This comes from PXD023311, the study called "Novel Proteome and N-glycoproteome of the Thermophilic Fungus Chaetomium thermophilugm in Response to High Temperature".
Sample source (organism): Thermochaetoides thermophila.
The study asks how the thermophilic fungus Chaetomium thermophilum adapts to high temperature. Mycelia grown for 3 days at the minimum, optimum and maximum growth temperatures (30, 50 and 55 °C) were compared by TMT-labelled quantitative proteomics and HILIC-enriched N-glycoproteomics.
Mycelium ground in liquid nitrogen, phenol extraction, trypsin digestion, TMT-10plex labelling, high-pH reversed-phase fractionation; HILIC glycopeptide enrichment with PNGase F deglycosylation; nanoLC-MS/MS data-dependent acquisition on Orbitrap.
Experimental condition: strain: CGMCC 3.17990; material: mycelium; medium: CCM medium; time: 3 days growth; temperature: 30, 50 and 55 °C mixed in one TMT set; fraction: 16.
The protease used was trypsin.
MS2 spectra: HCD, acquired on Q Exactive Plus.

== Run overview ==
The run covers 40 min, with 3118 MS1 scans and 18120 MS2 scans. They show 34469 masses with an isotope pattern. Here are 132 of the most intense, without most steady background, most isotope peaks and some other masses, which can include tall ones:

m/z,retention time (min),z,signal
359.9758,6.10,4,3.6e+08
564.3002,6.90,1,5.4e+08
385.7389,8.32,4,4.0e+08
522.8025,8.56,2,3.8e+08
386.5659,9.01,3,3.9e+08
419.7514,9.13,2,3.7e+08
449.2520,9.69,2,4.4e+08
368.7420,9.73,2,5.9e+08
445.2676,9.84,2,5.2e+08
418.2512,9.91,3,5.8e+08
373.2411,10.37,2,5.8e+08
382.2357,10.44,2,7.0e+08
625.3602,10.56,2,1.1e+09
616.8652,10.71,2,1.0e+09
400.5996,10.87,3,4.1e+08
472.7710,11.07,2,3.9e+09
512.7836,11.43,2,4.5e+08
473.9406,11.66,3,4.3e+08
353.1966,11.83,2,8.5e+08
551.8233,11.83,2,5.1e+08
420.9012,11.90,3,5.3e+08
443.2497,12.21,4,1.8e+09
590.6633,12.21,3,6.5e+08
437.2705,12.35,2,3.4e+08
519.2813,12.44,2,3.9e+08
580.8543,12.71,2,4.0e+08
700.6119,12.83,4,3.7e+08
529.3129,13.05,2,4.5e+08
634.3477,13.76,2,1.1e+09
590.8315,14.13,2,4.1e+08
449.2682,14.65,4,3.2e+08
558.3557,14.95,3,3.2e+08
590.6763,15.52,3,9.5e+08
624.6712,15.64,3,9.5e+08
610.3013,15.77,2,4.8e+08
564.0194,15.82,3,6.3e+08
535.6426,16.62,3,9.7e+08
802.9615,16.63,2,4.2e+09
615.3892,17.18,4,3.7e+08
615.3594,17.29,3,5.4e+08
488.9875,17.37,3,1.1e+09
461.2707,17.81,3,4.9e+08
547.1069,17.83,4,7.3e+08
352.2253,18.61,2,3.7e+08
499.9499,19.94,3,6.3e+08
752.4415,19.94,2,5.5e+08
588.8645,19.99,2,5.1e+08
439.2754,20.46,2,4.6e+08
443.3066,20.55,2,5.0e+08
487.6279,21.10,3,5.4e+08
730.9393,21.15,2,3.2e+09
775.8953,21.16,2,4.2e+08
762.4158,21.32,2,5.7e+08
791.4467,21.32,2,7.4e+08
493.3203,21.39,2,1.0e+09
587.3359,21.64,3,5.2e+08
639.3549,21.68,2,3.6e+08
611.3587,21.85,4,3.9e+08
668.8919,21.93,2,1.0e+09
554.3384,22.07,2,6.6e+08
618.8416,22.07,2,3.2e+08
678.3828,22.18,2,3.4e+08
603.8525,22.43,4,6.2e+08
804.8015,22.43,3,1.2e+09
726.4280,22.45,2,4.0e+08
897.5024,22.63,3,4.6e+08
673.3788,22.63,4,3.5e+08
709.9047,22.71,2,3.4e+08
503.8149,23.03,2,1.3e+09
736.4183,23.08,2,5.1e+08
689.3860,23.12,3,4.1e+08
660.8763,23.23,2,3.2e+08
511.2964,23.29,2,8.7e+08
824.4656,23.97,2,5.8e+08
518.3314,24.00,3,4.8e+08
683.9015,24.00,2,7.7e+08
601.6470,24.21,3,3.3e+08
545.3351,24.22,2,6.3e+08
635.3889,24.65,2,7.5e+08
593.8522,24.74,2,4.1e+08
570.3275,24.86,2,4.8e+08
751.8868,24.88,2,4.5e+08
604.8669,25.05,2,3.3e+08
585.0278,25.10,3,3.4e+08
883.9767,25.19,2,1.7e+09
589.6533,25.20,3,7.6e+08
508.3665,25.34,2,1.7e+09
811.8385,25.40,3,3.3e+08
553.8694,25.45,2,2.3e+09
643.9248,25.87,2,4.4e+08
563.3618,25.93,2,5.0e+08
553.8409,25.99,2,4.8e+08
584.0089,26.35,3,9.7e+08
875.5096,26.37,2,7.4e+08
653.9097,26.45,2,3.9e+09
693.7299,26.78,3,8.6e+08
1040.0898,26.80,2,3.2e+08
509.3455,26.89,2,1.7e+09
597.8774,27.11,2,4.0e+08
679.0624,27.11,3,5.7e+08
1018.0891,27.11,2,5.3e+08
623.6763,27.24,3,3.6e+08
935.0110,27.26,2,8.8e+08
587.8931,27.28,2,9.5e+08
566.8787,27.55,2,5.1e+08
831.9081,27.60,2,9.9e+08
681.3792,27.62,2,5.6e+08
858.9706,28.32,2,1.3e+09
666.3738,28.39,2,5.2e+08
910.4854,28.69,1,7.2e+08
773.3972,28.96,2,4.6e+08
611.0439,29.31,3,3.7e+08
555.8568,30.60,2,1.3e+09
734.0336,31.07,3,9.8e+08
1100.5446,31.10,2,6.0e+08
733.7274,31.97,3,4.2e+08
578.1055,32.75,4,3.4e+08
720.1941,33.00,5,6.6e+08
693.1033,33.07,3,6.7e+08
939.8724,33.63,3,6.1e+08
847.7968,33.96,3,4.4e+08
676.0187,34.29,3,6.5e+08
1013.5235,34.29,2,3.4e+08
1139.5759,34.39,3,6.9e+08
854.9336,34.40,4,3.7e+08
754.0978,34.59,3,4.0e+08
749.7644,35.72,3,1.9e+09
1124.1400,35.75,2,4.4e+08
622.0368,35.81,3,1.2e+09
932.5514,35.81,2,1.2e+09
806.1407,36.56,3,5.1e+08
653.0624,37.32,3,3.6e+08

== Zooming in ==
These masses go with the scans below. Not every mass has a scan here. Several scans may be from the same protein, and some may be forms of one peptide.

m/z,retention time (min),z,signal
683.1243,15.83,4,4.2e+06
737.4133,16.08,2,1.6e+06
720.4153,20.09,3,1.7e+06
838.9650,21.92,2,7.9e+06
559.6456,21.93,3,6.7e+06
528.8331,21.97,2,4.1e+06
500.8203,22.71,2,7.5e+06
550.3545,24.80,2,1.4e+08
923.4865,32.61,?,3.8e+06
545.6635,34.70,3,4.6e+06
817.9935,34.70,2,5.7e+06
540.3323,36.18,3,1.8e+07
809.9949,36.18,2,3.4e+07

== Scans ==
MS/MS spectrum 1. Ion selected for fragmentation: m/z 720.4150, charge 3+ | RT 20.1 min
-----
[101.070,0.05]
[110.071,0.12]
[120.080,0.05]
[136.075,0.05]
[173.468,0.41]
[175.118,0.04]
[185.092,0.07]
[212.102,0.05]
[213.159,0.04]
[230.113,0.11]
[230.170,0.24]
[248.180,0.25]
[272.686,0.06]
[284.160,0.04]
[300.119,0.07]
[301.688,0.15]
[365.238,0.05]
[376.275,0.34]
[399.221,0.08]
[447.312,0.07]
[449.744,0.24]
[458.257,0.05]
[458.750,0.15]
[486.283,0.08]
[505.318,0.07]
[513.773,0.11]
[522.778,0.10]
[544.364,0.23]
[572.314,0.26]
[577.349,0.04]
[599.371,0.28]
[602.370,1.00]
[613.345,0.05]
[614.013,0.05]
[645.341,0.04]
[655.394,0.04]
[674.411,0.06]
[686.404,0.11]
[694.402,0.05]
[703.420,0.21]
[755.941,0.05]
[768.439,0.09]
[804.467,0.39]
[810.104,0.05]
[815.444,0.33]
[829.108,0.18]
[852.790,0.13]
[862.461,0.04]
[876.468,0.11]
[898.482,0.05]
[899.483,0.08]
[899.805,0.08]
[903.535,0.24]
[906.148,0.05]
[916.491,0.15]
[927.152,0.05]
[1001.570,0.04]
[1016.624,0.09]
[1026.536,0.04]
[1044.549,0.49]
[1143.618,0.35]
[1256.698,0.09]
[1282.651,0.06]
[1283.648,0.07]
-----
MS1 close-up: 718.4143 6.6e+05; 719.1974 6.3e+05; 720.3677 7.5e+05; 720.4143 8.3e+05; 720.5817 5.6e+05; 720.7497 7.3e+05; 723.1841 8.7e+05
Ranking: {"(tmt)-QQISETQVIVTTPEK(tmt)": "high"}
Protein: RNA helicase (CTHT_0009470, G0S0B9, Chaetomium thermophilum)
Ions assigned: 101.070 [imm Q], 212.102 [internal-TQ-H2O], 213.159 [internal-VI], 230.113 [internal-TQ], 230.170 [cleaved tag], 301.688 [y3²⁺], 376.275 [y1], 399.221 [internal-VTTP], 486.283 [b2], 505.318 [y2], 599.371 [b3], 602.370 [y3], 686.404 [b4], 703.420 [y4], 804.467 [y5], 815.444 [b5], 898.482 [b6-H2O], 903.535 [y6], 916.491 [b6], 1016.624 [y7], 1026.536 [b7-H2O], 1044.549 [b7], 1143.618 [b8], 1256.698 [b9]

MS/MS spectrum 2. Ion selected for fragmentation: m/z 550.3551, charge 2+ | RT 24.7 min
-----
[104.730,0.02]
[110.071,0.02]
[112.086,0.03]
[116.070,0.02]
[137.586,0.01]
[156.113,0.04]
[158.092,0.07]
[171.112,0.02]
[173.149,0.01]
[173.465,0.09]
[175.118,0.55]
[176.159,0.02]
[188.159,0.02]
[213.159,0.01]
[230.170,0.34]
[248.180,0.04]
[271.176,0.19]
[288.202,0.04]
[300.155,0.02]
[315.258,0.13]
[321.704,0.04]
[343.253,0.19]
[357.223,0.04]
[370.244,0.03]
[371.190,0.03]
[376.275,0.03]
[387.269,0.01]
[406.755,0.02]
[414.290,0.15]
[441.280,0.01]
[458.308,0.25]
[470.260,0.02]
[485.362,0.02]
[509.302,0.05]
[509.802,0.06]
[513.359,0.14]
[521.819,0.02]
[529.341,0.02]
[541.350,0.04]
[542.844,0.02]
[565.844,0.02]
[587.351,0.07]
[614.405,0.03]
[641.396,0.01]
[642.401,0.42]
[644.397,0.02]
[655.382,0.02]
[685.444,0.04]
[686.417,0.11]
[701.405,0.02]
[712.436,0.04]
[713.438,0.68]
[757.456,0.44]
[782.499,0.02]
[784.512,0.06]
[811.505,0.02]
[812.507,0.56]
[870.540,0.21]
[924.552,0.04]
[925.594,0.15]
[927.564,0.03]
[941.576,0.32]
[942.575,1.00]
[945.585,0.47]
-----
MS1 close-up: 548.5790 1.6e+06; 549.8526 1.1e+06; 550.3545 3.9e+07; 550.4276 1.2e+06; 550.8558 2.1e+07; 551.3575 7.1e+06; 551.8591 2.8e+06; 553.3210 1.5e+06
Ranking: {"(tmt)-LAVEAVLR": "high"}
Protein: T-complex protein 1 subunit beta (CTHT_0000220, G0RXS5, Chaetomium thermophilum)
Ions assigned: 112.086 [imm R-NH3], 158.092 [y1-NH3], 171.112 [internal-AV], 175.118 [y1], 213.159 [internal-VL], 230.170 [cleaved tag], 271.176 [y2-NH3], 288.202 [y2], 300.155 [internal-AVE], 315.258 [a1], 343.253 [b1], 370.244 [y3-NH3], 371.190 [internal-AVEA], 387.269 [y3], 414.290 [b2], 441.280 [y4-NH3], 458.308 [y4], 485.362 [a3], 513.359 [b3], 541.350 [parent-H2O²⁺], 587.351 [y5], 614.405 [a4], 642.401 [b4], 685.444 [a5], 686.417 [y6], 713.438 [b5], 757.456 [y7], 784.512 [a6], 812.507 [b6], 925.594 [b7]

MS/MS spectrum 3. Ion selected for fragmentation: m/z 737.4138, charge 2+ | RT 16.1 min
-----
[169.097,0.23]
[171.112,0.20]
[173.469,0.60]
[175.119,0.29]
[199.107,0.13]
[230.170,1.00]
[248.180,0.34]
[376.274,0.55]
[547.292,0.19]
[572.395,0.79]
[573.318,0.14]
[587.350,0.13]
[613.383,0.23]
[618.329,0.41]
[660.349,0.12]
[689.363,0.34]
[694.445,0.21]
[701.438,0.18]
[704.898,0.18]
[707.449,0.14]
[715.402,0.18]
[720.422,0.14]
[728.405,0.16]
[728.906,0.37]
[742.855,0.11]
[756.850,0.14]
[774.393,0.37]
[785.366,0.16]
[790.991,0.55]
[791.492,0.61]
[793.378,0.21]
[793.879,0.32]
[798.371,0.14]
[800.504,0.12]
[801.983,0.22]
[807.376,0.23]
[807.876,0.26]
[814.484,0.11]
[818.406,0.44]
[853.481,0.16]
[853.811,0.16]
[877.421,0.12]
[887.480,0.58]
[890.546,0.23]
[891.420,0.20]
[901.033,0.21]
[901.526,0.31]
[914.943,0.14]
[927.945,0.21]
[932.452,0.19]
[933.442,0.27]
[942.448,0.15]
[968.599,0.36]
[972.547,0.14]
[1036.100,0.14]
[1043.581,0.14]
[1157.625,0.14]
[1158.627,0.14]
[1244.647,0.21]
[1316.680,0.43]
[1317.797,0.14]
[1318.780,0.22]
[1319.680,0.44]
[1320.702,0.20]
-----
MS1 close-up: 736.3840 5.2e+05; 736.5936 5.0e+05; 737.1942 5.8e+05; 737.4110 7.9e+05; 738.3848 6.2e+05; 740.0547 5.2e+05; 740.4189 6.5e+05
Ranking: {"(tmt)-SNAASNLPTTLR": "high"}
Protein: Ribonuclease P-like protein (CTHT_0058950, G0SCZ8, Chaetomium thermophilum)
Ions assigned: 175.119 [y1], 230.170 [cleaved tag], 573.318 [b4], 587.350 [y5], 660.349 [b5], 728.405 [parent-H2O²⁺], 728.906 [parent-NH3²⁺], 774.393 [b6], 814.484 [y7], 887.480 [b7], 972.547 [y9], 1043.581 [y10], 1157.625 [y11], 1158.627 [y11+i]

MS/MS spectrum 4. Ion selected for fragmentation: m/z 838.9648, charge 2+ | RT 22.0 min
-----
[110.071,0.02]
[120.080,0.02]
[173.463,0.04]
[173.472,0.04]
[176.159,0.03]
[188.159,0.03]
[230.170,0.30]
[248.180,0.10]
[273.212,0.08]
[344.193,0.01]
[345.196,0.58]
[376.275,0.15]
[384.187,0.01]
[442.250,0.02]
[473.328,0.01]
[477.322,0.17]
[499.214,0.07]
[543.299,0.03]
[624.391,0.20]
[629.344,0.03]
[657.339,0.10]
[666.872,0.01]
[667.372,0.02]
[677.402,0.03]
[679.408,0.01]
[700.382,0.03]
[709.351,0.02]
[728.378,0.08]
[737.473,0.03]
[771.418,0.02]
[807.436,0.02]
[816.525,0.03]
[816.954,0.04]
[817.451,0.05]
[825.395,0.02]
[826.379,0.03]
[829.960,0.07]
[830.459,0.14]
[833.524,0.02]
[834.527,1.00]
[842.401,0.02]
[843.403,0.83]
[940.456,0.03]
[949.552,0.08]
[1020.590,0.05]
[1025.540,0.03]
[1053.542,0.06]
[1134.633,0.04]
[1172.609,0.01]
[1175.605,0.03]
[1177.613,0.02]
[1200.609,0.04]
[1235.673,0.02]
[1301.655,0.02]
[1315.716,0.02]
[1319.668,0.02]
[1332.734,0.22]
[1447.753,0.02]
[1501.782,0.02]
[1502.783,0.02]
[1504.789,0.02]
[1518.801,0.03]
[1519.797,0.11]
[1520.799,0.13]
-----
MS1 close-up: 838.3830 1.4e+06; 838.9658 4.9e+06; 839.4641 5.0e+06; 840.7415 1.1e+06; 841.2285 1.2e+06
Ranking: {"(tmt)-DPTNADPIFTK(tmt)": "high"}
Protein: Guanine nucleotide exchange factor synembryn-like protein (CTHT_0058870, G0SCZ0, Chaetomium thermophilum)
Ions assigned: 120.080 [imm F], 230.170 [cleaved tag], 345.196 [b1], 376.275 [y1], 384.187 [internal-PTNA], 442.250 [b2], 477.322 [y2], 499.214 [internal-PTNAD], 543.299 [b3], 624.391 [y3], 629.344 [a4], 657.339 [b4], 666.872 [y10²⁺], 667.372 [y10²⁺+i], 700.382 [a5], 728.378 [b5], 737.473 [y4], 825.395 [b6-H2O], 826.379 [b6-NH3], 829.960 [parent-H2O²⁺], 830.459 [parent-NH3²⁺], 834.527 [y5], 843.403 [b6], 940.456 [b7], 949.552 [y6], 1020.590 [y7], 1025.540 [a8], 1053.542 [b8], 1134.633 [y8], 1172.609 [a9], 1200.609 [b9], 1235.673 [y9], 1301.655 [b10], 1315.716 [y10-NH3], 1332.734 [y10]

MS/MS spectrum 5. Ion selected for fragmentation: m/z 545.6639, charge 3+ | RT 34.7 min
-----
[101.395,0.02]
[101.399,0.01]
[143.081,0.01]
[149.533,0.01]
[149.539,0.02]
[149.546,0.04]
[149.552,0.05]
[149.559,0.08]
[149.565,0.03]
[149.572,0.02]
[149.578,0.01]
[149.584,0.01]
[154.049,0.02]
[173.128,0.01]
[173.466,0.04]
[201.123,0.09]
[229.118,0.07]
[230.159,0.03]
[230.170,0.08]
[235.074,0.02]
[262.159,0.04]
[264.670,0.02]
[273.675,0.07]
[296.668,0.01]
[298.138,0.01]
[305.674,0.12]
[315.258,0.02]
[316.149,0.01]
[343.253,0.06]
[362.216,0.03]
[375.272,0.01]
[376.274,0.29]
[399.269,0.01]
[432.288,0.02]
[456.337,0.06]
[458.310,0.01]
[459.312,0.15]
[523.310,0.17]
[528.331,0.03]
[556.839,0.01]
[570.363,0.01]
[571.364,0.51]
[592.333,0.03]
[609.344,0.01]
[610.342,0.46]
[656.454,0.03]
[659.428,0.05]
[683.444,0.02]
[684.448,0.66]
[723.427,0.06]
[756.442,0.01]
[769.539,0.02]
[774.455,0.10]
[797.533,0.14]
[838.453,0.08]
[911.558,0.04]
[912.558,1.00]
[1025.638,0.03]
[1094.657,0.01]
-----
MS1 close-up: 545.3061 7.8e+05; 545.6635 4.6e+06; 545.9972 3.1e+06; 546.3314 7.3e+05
Ranking: {"(tmt)-LLDLLDISM(ox)K(tmt)": "high"}
Protein: Guanine nucleotide exchange factor synembryn-like protein (CTHT_0058870, G0SCZ0, Chaetomium thermophilum)
Ions assigned: 173.128 [internal-IS-CO], 201.123 [internal-IS], 229.118 [internal-LD], 230.159 [y2-CH4SO²⁺], 230.170 [cleaved tag], 235.074 [internal-SM(ox)], 262.159 [y2²⁺], 273.675 [y3-CH4SO²⁺], 296.668 [y3-H2O²⁺], 298.138 [internal-DIS-H2O], 305.674 [y3²⁺], 315.258 [a1], 316.149 [internal-DIS], 343.253 [b1], 362.216 [y4²⁺], 376.274 [y1], 456.337 [b2], 459.312 [y2-CH4SO], 523.310 [y2], 571.364 [b3], 592.333 [y3-H2O], 610.342 [y3], 656.454 [a4], 659.428 [y4-CH4SO], 684.448 [b4], 723.427 [y4], 769.539 [a5], 774.455 [y5-CH4SO], 797.533 [b5], 838.453 [y5], 912.558 [b6], 1025.638 [b7], 1094.657 [b8-H2O]

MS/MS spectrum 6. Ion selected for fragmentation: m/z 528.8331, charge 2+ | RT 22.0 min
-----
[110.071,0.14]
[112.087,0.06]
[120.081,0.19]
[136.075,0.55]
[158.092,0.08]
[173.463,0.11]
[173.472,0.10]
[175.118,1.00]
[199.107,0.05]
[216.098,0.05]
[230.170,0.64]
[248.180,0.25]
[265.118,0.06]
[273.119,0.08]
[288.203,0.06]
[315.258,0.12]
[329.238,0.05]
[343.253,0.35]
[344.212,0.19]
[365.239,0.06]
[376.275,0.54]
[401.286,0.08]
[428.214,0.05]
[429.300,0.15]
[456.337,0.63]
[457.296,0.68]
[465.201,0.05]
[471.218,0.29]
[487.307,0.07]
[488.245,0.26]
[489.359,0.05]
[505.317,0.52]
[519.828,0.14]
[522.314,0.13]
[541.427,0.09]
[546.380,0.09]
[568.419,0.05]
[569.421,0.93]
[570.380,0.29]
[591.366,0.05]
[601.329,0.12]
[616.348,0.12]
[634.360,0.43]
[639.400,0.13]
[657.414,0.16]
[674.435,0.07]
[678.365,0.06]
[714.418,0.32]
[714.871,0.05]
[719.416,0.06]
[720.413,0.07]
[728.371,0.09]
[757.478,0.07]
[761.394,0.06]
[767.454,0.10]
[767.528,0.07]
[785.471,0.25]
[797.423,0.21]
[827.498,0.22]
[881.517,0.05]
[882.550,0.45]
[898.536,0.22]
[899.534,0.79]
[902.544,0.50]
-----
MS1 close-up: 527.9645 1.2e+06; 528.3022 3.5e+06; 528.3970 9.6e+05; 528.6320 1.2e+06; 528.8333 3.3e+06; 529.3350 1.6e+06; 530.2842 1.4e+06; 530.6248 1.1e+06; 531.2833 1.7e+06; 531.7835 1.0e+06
Ranking: {"(tmt)-LLIPTDR": "high"}
Protein: Histone deacetylase-like protein (CTHT_0038040, G0S896, Chaetomium thermophilum)
Ions assigned: 112.087 [imm R-NH3], 158.092 [y1-NH3], 175.118 [y1], 230.170 [cleaved tag], 273.119 [y2-NH3], 315.258 [a1], 343.253 [b1], 456.337 [b2], 471.218 [y4-NH3], 488.245 [y4], 519.828 [parent-H2O²⁺], 541.427 [a3], 569.421 [b3], 601.329 [y5], 714.418 [y6], 767.528 [b5], 882.550 [b6]

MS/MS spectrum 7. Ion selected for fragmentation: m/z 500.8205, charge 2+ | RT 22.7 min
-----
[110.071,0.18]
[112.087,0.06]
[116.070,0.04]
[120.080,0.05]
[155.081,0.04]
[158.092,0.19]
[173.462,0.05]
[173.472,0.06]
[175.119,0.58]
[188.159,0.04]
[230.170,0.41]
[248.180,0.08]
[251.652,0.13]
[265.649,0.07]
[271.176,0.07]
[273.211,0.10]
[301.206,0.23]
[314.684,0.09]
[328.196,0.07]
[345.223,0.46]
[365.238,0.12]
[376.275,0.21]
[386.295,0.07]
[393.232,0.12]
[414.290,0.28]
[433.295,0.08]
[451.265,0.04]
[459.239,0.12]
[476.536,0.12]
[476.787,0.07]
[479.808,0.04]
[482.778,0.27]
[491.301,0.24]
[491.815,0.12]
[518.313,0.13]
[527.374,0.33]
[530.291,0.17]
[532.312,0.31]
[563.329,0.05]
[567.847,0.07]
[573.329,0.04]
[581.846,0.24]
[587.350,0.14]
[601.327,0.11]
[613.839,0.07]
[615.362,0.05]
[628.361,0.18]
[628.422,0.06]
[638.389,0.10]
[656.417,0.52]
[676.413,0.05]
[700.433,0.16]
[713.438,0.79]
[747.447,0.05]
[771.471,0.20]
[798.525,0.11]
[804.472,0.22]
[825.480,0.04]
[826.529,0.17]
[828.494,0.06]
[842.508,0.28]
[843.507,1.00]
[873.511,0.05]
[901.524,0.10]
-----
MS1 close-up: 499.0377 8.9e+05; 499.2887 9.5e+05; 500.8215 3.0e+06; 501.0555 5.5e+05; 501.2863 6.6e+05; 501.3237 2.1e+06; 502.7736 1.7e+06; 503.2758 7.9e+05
Ranking: {"(tmt)-ALIEGIR": "medium", "(tmt)-AILEGLR": "very low", "(tmt)-ALLEGLR": "very low"}
Protein: RNA helicase (CTHT_0009470, G0S0B9, Chaetomium thermophilum)
Ions assigned for the leading candidate: 112.087 [imm R-NH3], 158.092 [y1-NH3], 175.119 [y1], 230.170 [cleaved tag], 271.176 [y2-NH3], 273.211 [a1], 301.206 [b1], 328.196 [y3-NH3], 345.223 [y3], 386.295 [a2], 414.290 [b2], 491.815 [parent-H2O²⁺], 527.374 [b3], 587.350 [y5], 628.422 [a4], 656.417 [b4], 700.433 [y6], 713.438 [b5], 798.525 [a6], 826.529 [b6]

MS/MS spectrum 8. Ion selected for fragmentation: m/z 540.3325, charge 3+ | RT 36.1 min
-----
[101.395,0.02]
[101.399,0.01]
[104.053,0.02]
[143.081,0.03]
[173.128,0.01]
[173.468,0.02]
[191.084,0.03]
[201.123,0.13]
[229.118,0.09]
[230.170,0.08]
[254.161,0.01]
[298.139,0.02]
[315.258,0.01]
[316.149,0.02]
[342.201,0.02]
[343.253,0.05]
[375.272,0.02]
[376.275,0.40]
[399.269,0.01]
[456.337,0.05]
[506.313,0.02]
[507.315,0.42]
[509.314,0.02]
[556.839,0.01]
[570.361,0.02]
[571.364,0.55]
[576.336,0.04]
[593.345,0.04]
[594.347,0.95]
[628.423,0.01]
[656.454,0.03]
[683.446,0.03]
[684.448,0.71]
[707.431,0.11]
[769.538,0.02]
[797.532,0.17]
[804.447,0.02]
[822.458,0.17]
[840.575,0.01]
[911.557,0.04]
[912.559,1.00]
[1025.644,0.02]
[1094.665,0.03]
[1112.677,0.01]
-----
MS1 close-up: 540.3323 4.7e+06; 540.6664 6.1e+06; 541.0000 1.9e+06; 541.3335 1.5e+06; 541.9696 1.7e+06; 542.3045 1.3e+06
Compared with scan 5, this peptide measures about 15.99 Da lighter. The peaks in common include that scan's b1, b2, b3, b4, b5, b6, b7 and y1. Moved by the same mass, divided by the ion's charge: scan 5's y2 to 507.315, y2²⁺ to 254.161, y3 to 594.347, y4 to 707.431, y5 to 822.458.
Ranking: {"(tmt)-LLDLLDISMK(tmt)": "high"}
Protein: Guanine nucleotide exchange factor synembryn-like protein (CTHT_0058870, G0SCZ0, Chaetomium thermophilum)
Ions assigned: 104.053 [imm M], 173.128 [internal-IS-CO], 201.123 [internal-IS], 229.118 [internal-LD], 230.170 [cleaved tag], 254.161 [y2²⁺], 298.139 [internal-DIS-H2O], 315.258 [a1], 316.149 [internal-DIS], 342.201 [internal-LDL], 343.253 [b1], 376.275 [y1], 456.337 [b2], 507.315 [y2], 571.364 [b3], 576.336 [y3-H2O], 594.347 [y3], 656.454 [a4], 684.448 [b4], 707.431 [y4], 769.538 [a5], 797.532 [b5], 804.447 [y5-H2O], 822.458 [y5], 912.559 [b6], 1025.644 [b7], 1094.665 [b8-H2O], 1112.677 [b8]

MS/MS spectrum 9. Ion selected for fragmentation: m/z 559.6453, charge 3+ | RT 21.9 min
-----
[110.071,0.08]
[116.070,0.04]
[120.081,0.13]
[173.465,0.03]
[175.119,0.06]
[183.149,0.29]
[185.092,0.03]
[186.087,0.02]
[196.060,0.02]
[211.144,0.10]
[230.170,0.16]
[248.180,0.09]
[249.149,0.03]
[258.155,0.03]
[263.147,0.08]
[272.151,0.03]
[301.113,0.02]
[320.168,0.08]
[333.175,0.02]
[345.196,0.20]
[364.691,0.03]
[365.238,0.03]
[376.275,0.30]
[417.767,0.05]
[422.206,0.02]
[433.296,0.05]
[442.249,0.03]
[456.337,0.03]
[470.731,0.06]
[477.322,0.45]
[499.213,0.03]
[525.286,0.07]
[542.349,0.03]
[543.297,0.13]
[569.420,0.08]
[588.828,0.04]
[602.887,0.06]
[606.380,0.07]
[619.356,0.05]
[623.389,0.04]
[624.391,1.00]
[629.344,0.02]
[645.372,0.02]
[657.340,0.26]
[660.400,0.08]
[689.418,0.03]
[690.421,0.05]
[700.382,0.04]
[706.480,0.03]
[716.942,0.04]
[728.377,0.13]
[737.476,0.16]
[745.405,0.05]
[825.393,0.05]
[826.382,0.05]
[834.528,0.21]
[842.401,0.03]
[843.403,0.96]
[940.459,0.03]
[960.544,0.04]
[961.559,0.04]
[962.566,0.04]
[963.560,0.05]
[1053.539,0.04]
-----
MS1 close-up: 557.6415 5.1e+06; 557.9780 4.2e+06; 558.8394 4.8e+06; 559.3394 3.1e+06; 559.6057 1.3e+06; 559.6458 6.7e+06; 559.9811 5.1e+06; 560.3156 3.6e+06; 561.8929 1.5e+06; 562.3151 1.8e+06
Same neutral mass as scan 4, in a different charge state and at about the same time. Shared peaks include that scan's b6, b7, b8, y1, y2, y3, y4 and y5.
Ranking: {"(tmt)-DPTNADPIFTK(tmt)": "high"}
Protein: Guanine nucleotide exchange factor synembryn-like protein (CTHT_0058870, G0SCZ0, Chaetomium thermophilum)
Ions assigned: 120.081 [imm F], 183.149 [internal-PI-CO], 186.087 [internal-NA], 211.144 [internal-PI], 230.170 [cleaved tag], 301.113 [internal-NAD], 345.196 [b1], 376.275 [y1], 417.767 [y5²⁺], 442.249 [b2], 477.322 [y2], 499.213 [internal-PTNAD], 525.286 [b3-H2O], 543.297 [b3], 606.380 [y3-H2O], 624.391 [y3], 629.344 [a4], 657.340 [b4], 700.382 [a5], 728.377 [b5], 737.476 [y4], 825.393 [b6-H2O], 826.382 [b6-NH3], 834.528 [y5], 843.403 [b6], 940.459 [b7], 1053.539 [b8]

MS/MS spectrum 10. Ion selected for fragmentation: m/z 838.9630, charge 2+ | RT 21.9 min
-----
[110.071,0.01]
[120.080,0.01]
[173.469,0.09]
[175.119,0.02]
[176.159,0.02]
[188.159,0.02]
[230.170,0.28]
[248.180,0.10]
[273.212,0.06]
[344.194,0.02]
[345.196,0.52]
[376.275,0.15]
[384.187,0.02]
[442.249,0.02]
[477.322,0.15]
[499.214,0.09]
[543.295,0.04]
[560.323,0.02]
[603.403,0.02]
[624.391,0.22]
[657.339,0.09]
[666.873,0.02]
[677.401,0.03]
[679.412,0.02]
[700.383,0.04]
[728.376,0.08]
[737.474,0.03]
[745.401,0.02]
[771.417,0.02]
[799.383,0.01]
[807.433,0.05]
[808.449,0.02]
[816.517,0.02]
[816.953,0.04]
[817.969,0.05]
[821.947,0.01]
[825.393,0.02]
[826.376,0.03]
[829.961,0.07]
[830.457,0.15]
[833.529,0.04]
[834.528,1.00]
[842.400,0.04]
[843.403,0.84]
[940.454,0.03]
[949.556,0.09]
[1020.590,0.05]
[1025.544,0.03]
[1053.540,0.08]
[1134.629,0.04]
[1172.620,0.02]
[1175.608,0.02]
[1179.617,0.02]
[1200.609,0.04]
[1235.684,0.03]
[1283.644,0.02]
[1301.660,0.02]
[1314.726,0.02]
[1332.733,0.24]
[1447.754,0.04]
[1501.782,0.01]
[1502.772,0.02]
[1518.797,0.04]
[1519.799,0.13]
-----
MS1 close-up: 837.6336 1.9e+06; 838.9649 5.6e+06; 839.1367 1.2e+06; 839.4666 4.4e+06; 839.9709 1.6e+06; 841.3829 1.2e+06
Same neutral mass as scan 9, in a different charge state and at about the same time. Shared peaks include that scan's b6, b7, b8, y1, y2, y3, y4 and y5.
Ranking: {"(tmt)-DPTNADPIFTK(tmt)": "high"}
Protein: Guanine nucleotide exchange factor synembryn-like protein (CTHT_0058870, G0SCZ0, Chaetomium thermophilum)
Ions assigned: 120.080 [imm F], 230.170 [cleaved tag], 345.196 [b1], 376.275 [y1], 384.187 [internal-PTNA], 442.249 [b2], 477.322 [y2], 499.214 [internal-PTNAD], 543.295 [b3], 624.391 [y3], 657.339 [b4], 666.873 [y10²⁺], 700.383 [a5], 728.376 [b5], 737.474 [y4], 816.517 [y5-H2O], 825.393 [b6-H2O], 826.376 [b6-NH3], 829.961 [parent-H2O²⁺], 830.457 [parent-NH3²⁺], 834.528 [y5], 843.403 [b6], 940.454 [b7], 949.556 [y6], 1020.590 [y7], 1025.544 [a8], 1053.540 [b8], 1134.629 [y8], 1200.609 [b9], 1235.684 [y9], 1283.644 [b10-H2O], 1301.660 [b10], 1314.726 [y10-H2O], 1332.733 [y10]

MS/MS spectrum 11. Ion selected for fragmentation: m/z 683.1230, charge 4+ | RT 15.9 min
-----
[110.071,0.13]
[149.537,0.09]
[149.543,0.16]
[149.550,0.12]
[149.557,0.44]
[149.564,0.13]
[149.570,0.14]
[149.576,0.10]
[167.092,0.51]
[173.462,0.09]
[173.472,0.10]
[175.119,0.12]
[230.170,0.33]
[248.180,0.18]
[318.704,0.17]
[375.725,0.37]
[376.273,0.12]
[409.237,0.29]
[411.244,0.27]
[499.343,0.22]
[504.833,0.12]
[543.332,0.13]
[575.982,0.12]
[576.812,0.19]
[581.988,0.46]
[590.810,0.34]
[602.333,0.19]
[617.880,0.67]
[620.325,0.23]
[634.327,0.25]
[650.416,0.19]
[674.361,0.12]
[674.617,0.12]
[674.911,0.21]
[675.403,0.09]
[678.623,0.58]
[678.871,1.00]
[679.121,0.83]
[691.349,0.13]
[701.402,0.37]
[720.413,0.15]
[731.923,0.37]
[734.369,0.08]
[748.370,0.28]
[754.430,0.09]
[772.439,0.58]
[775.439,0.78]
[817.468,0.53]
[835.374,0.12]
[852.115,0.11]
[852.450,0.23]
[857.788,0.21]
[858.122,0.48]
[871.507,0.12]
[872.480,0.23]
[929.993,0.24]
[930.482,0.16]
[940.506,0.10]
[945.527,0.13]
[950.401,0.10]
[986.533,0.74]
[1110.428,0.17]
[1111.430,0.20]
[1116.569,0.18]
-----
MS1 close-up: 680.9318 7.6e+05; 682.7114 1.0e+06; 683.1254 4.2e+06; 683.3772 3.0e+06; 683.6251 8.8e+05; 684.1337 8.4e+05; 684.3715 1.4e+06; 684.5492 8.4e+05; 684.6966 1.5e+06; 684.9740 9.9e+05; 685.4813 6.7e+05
Ranking: {"(tmt)-ALEASAVDH(cam)SNNPEQFK(tmt)K(tmt)": "fairly high"}
Protein: T-complex protein 1 subunit beta (CTHT_0000220, G0RXS5, Chaetomium thermophilum)
Ions assigned: 110.071 [imm H], 230.170 [cleaved tag], 376.273 [y1], 504.833 [y4²⁺], 543.332 [b3], 581.988 [y10³⁺], 590.810 [b9²⁺], 617.880 [y6²⁺], 620.325 [y11³⁺], 634.327 [b10²⁺], 678.623 [parent-H2O⁴⁺], 678.871 [parent-NH3⁴⁺], 679.121 [parent-NH3⁴⁺+i], 691.349 [b11²⁺], 701.402 [b5], 731.923 [y8²⁺], 748.370 [b12²⁺], 754.430 [b6-H2O], 772.439 [b6], 775.439 [y9²⁺], 871.507 [b7], 872.480 [y10²⁺], 929.993 [y11²⁺], 986.533 [b8]

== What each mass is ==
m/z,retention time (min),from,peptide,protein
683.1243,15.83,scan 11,(tmt)-ALEASAVDH(cam)SNNPEQFK(tmt)K(tmt),T-complex protein 1 subunit beta (G0RXS5)
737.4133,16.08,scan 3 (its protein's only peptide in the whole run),(tmt)-SNAASNLPTTLR,Ribonuclease P-like protein (G0SCZ8) (rests on one peptide)
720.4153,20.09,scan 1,(tmt)-QQISETQVIVTTPEK(tmt),RNA helicase (G0S0B9)
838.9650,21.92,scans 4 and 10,(tmt)-DPTNADPIFTK(tmt),Guanine nucleotide exchange factor synembryn-like protein (G0SCZ0)
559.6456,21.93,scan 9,(tmt)-DPTNADPIFTK(tmt),Guanine nucleotide exchange factor synembryn-like protein (G0SCZ0)
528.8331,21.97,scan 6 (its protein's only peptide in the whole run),(tmt)-LLIPTDR,Histone deacetylase-like protein (G0S896) (rests on one peptide)
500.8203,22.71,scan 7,(tmt)-ALIEGIR (I or L uncertain),RNA helicase (G0S0B9)
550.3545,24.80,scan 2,(tmt)-LAVEAVLR,T-complex protein 1 subunit beta (G0RXS5)
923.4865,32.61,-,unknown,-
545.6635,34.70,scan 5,(tmt)-LLDLLDISM(ox)K(tmt),Guanine nucleotide exchange factor synembryn-like protein (G0SCZ0)
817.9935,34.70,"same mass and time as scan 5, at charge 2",(tmt)-LLDLLDISM(ox)K(tmt),Guanine nucleotide exchange factor synembryn-like protein (G0SCZ0)
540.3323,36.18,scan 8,(tmt)-LLDLLDISMK(tmt),Guanine nucleotide exchange factor synembryn-like protein (G0SCZ0)
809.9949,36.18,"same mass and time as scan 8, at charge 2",(tmt)-LLDLLDISMK(tmt),Guanine nucleotide exchange factor synembryn-like protein (G0SCZ0)

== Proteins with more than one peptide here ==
- Scans 1 and 7: 2 peptides of RNA helicase (CTHT_0009470, G0S0B9, Chaetomium thermophilum). These scans cover residues 109-115 and 626-640 of its 2205 residues.
- Scans 2 and 11: 2 peptides of T-complex protein 1 subunit beta (CTHT_0000220, G0RXS5, Chaetomium thermophilum). These scans cover residues 137-154 and 179-186 of its 530 residues.
- Scans 4, 5, 8, 9 and 10: 2 peptides of Guanine nucleotide exchange factor synembryn-like protein (CTHT_0058870, G0SCZ0, Chaetomium thermophilum). These scans cover residues 21-31 and 237-246 of its 463 residues.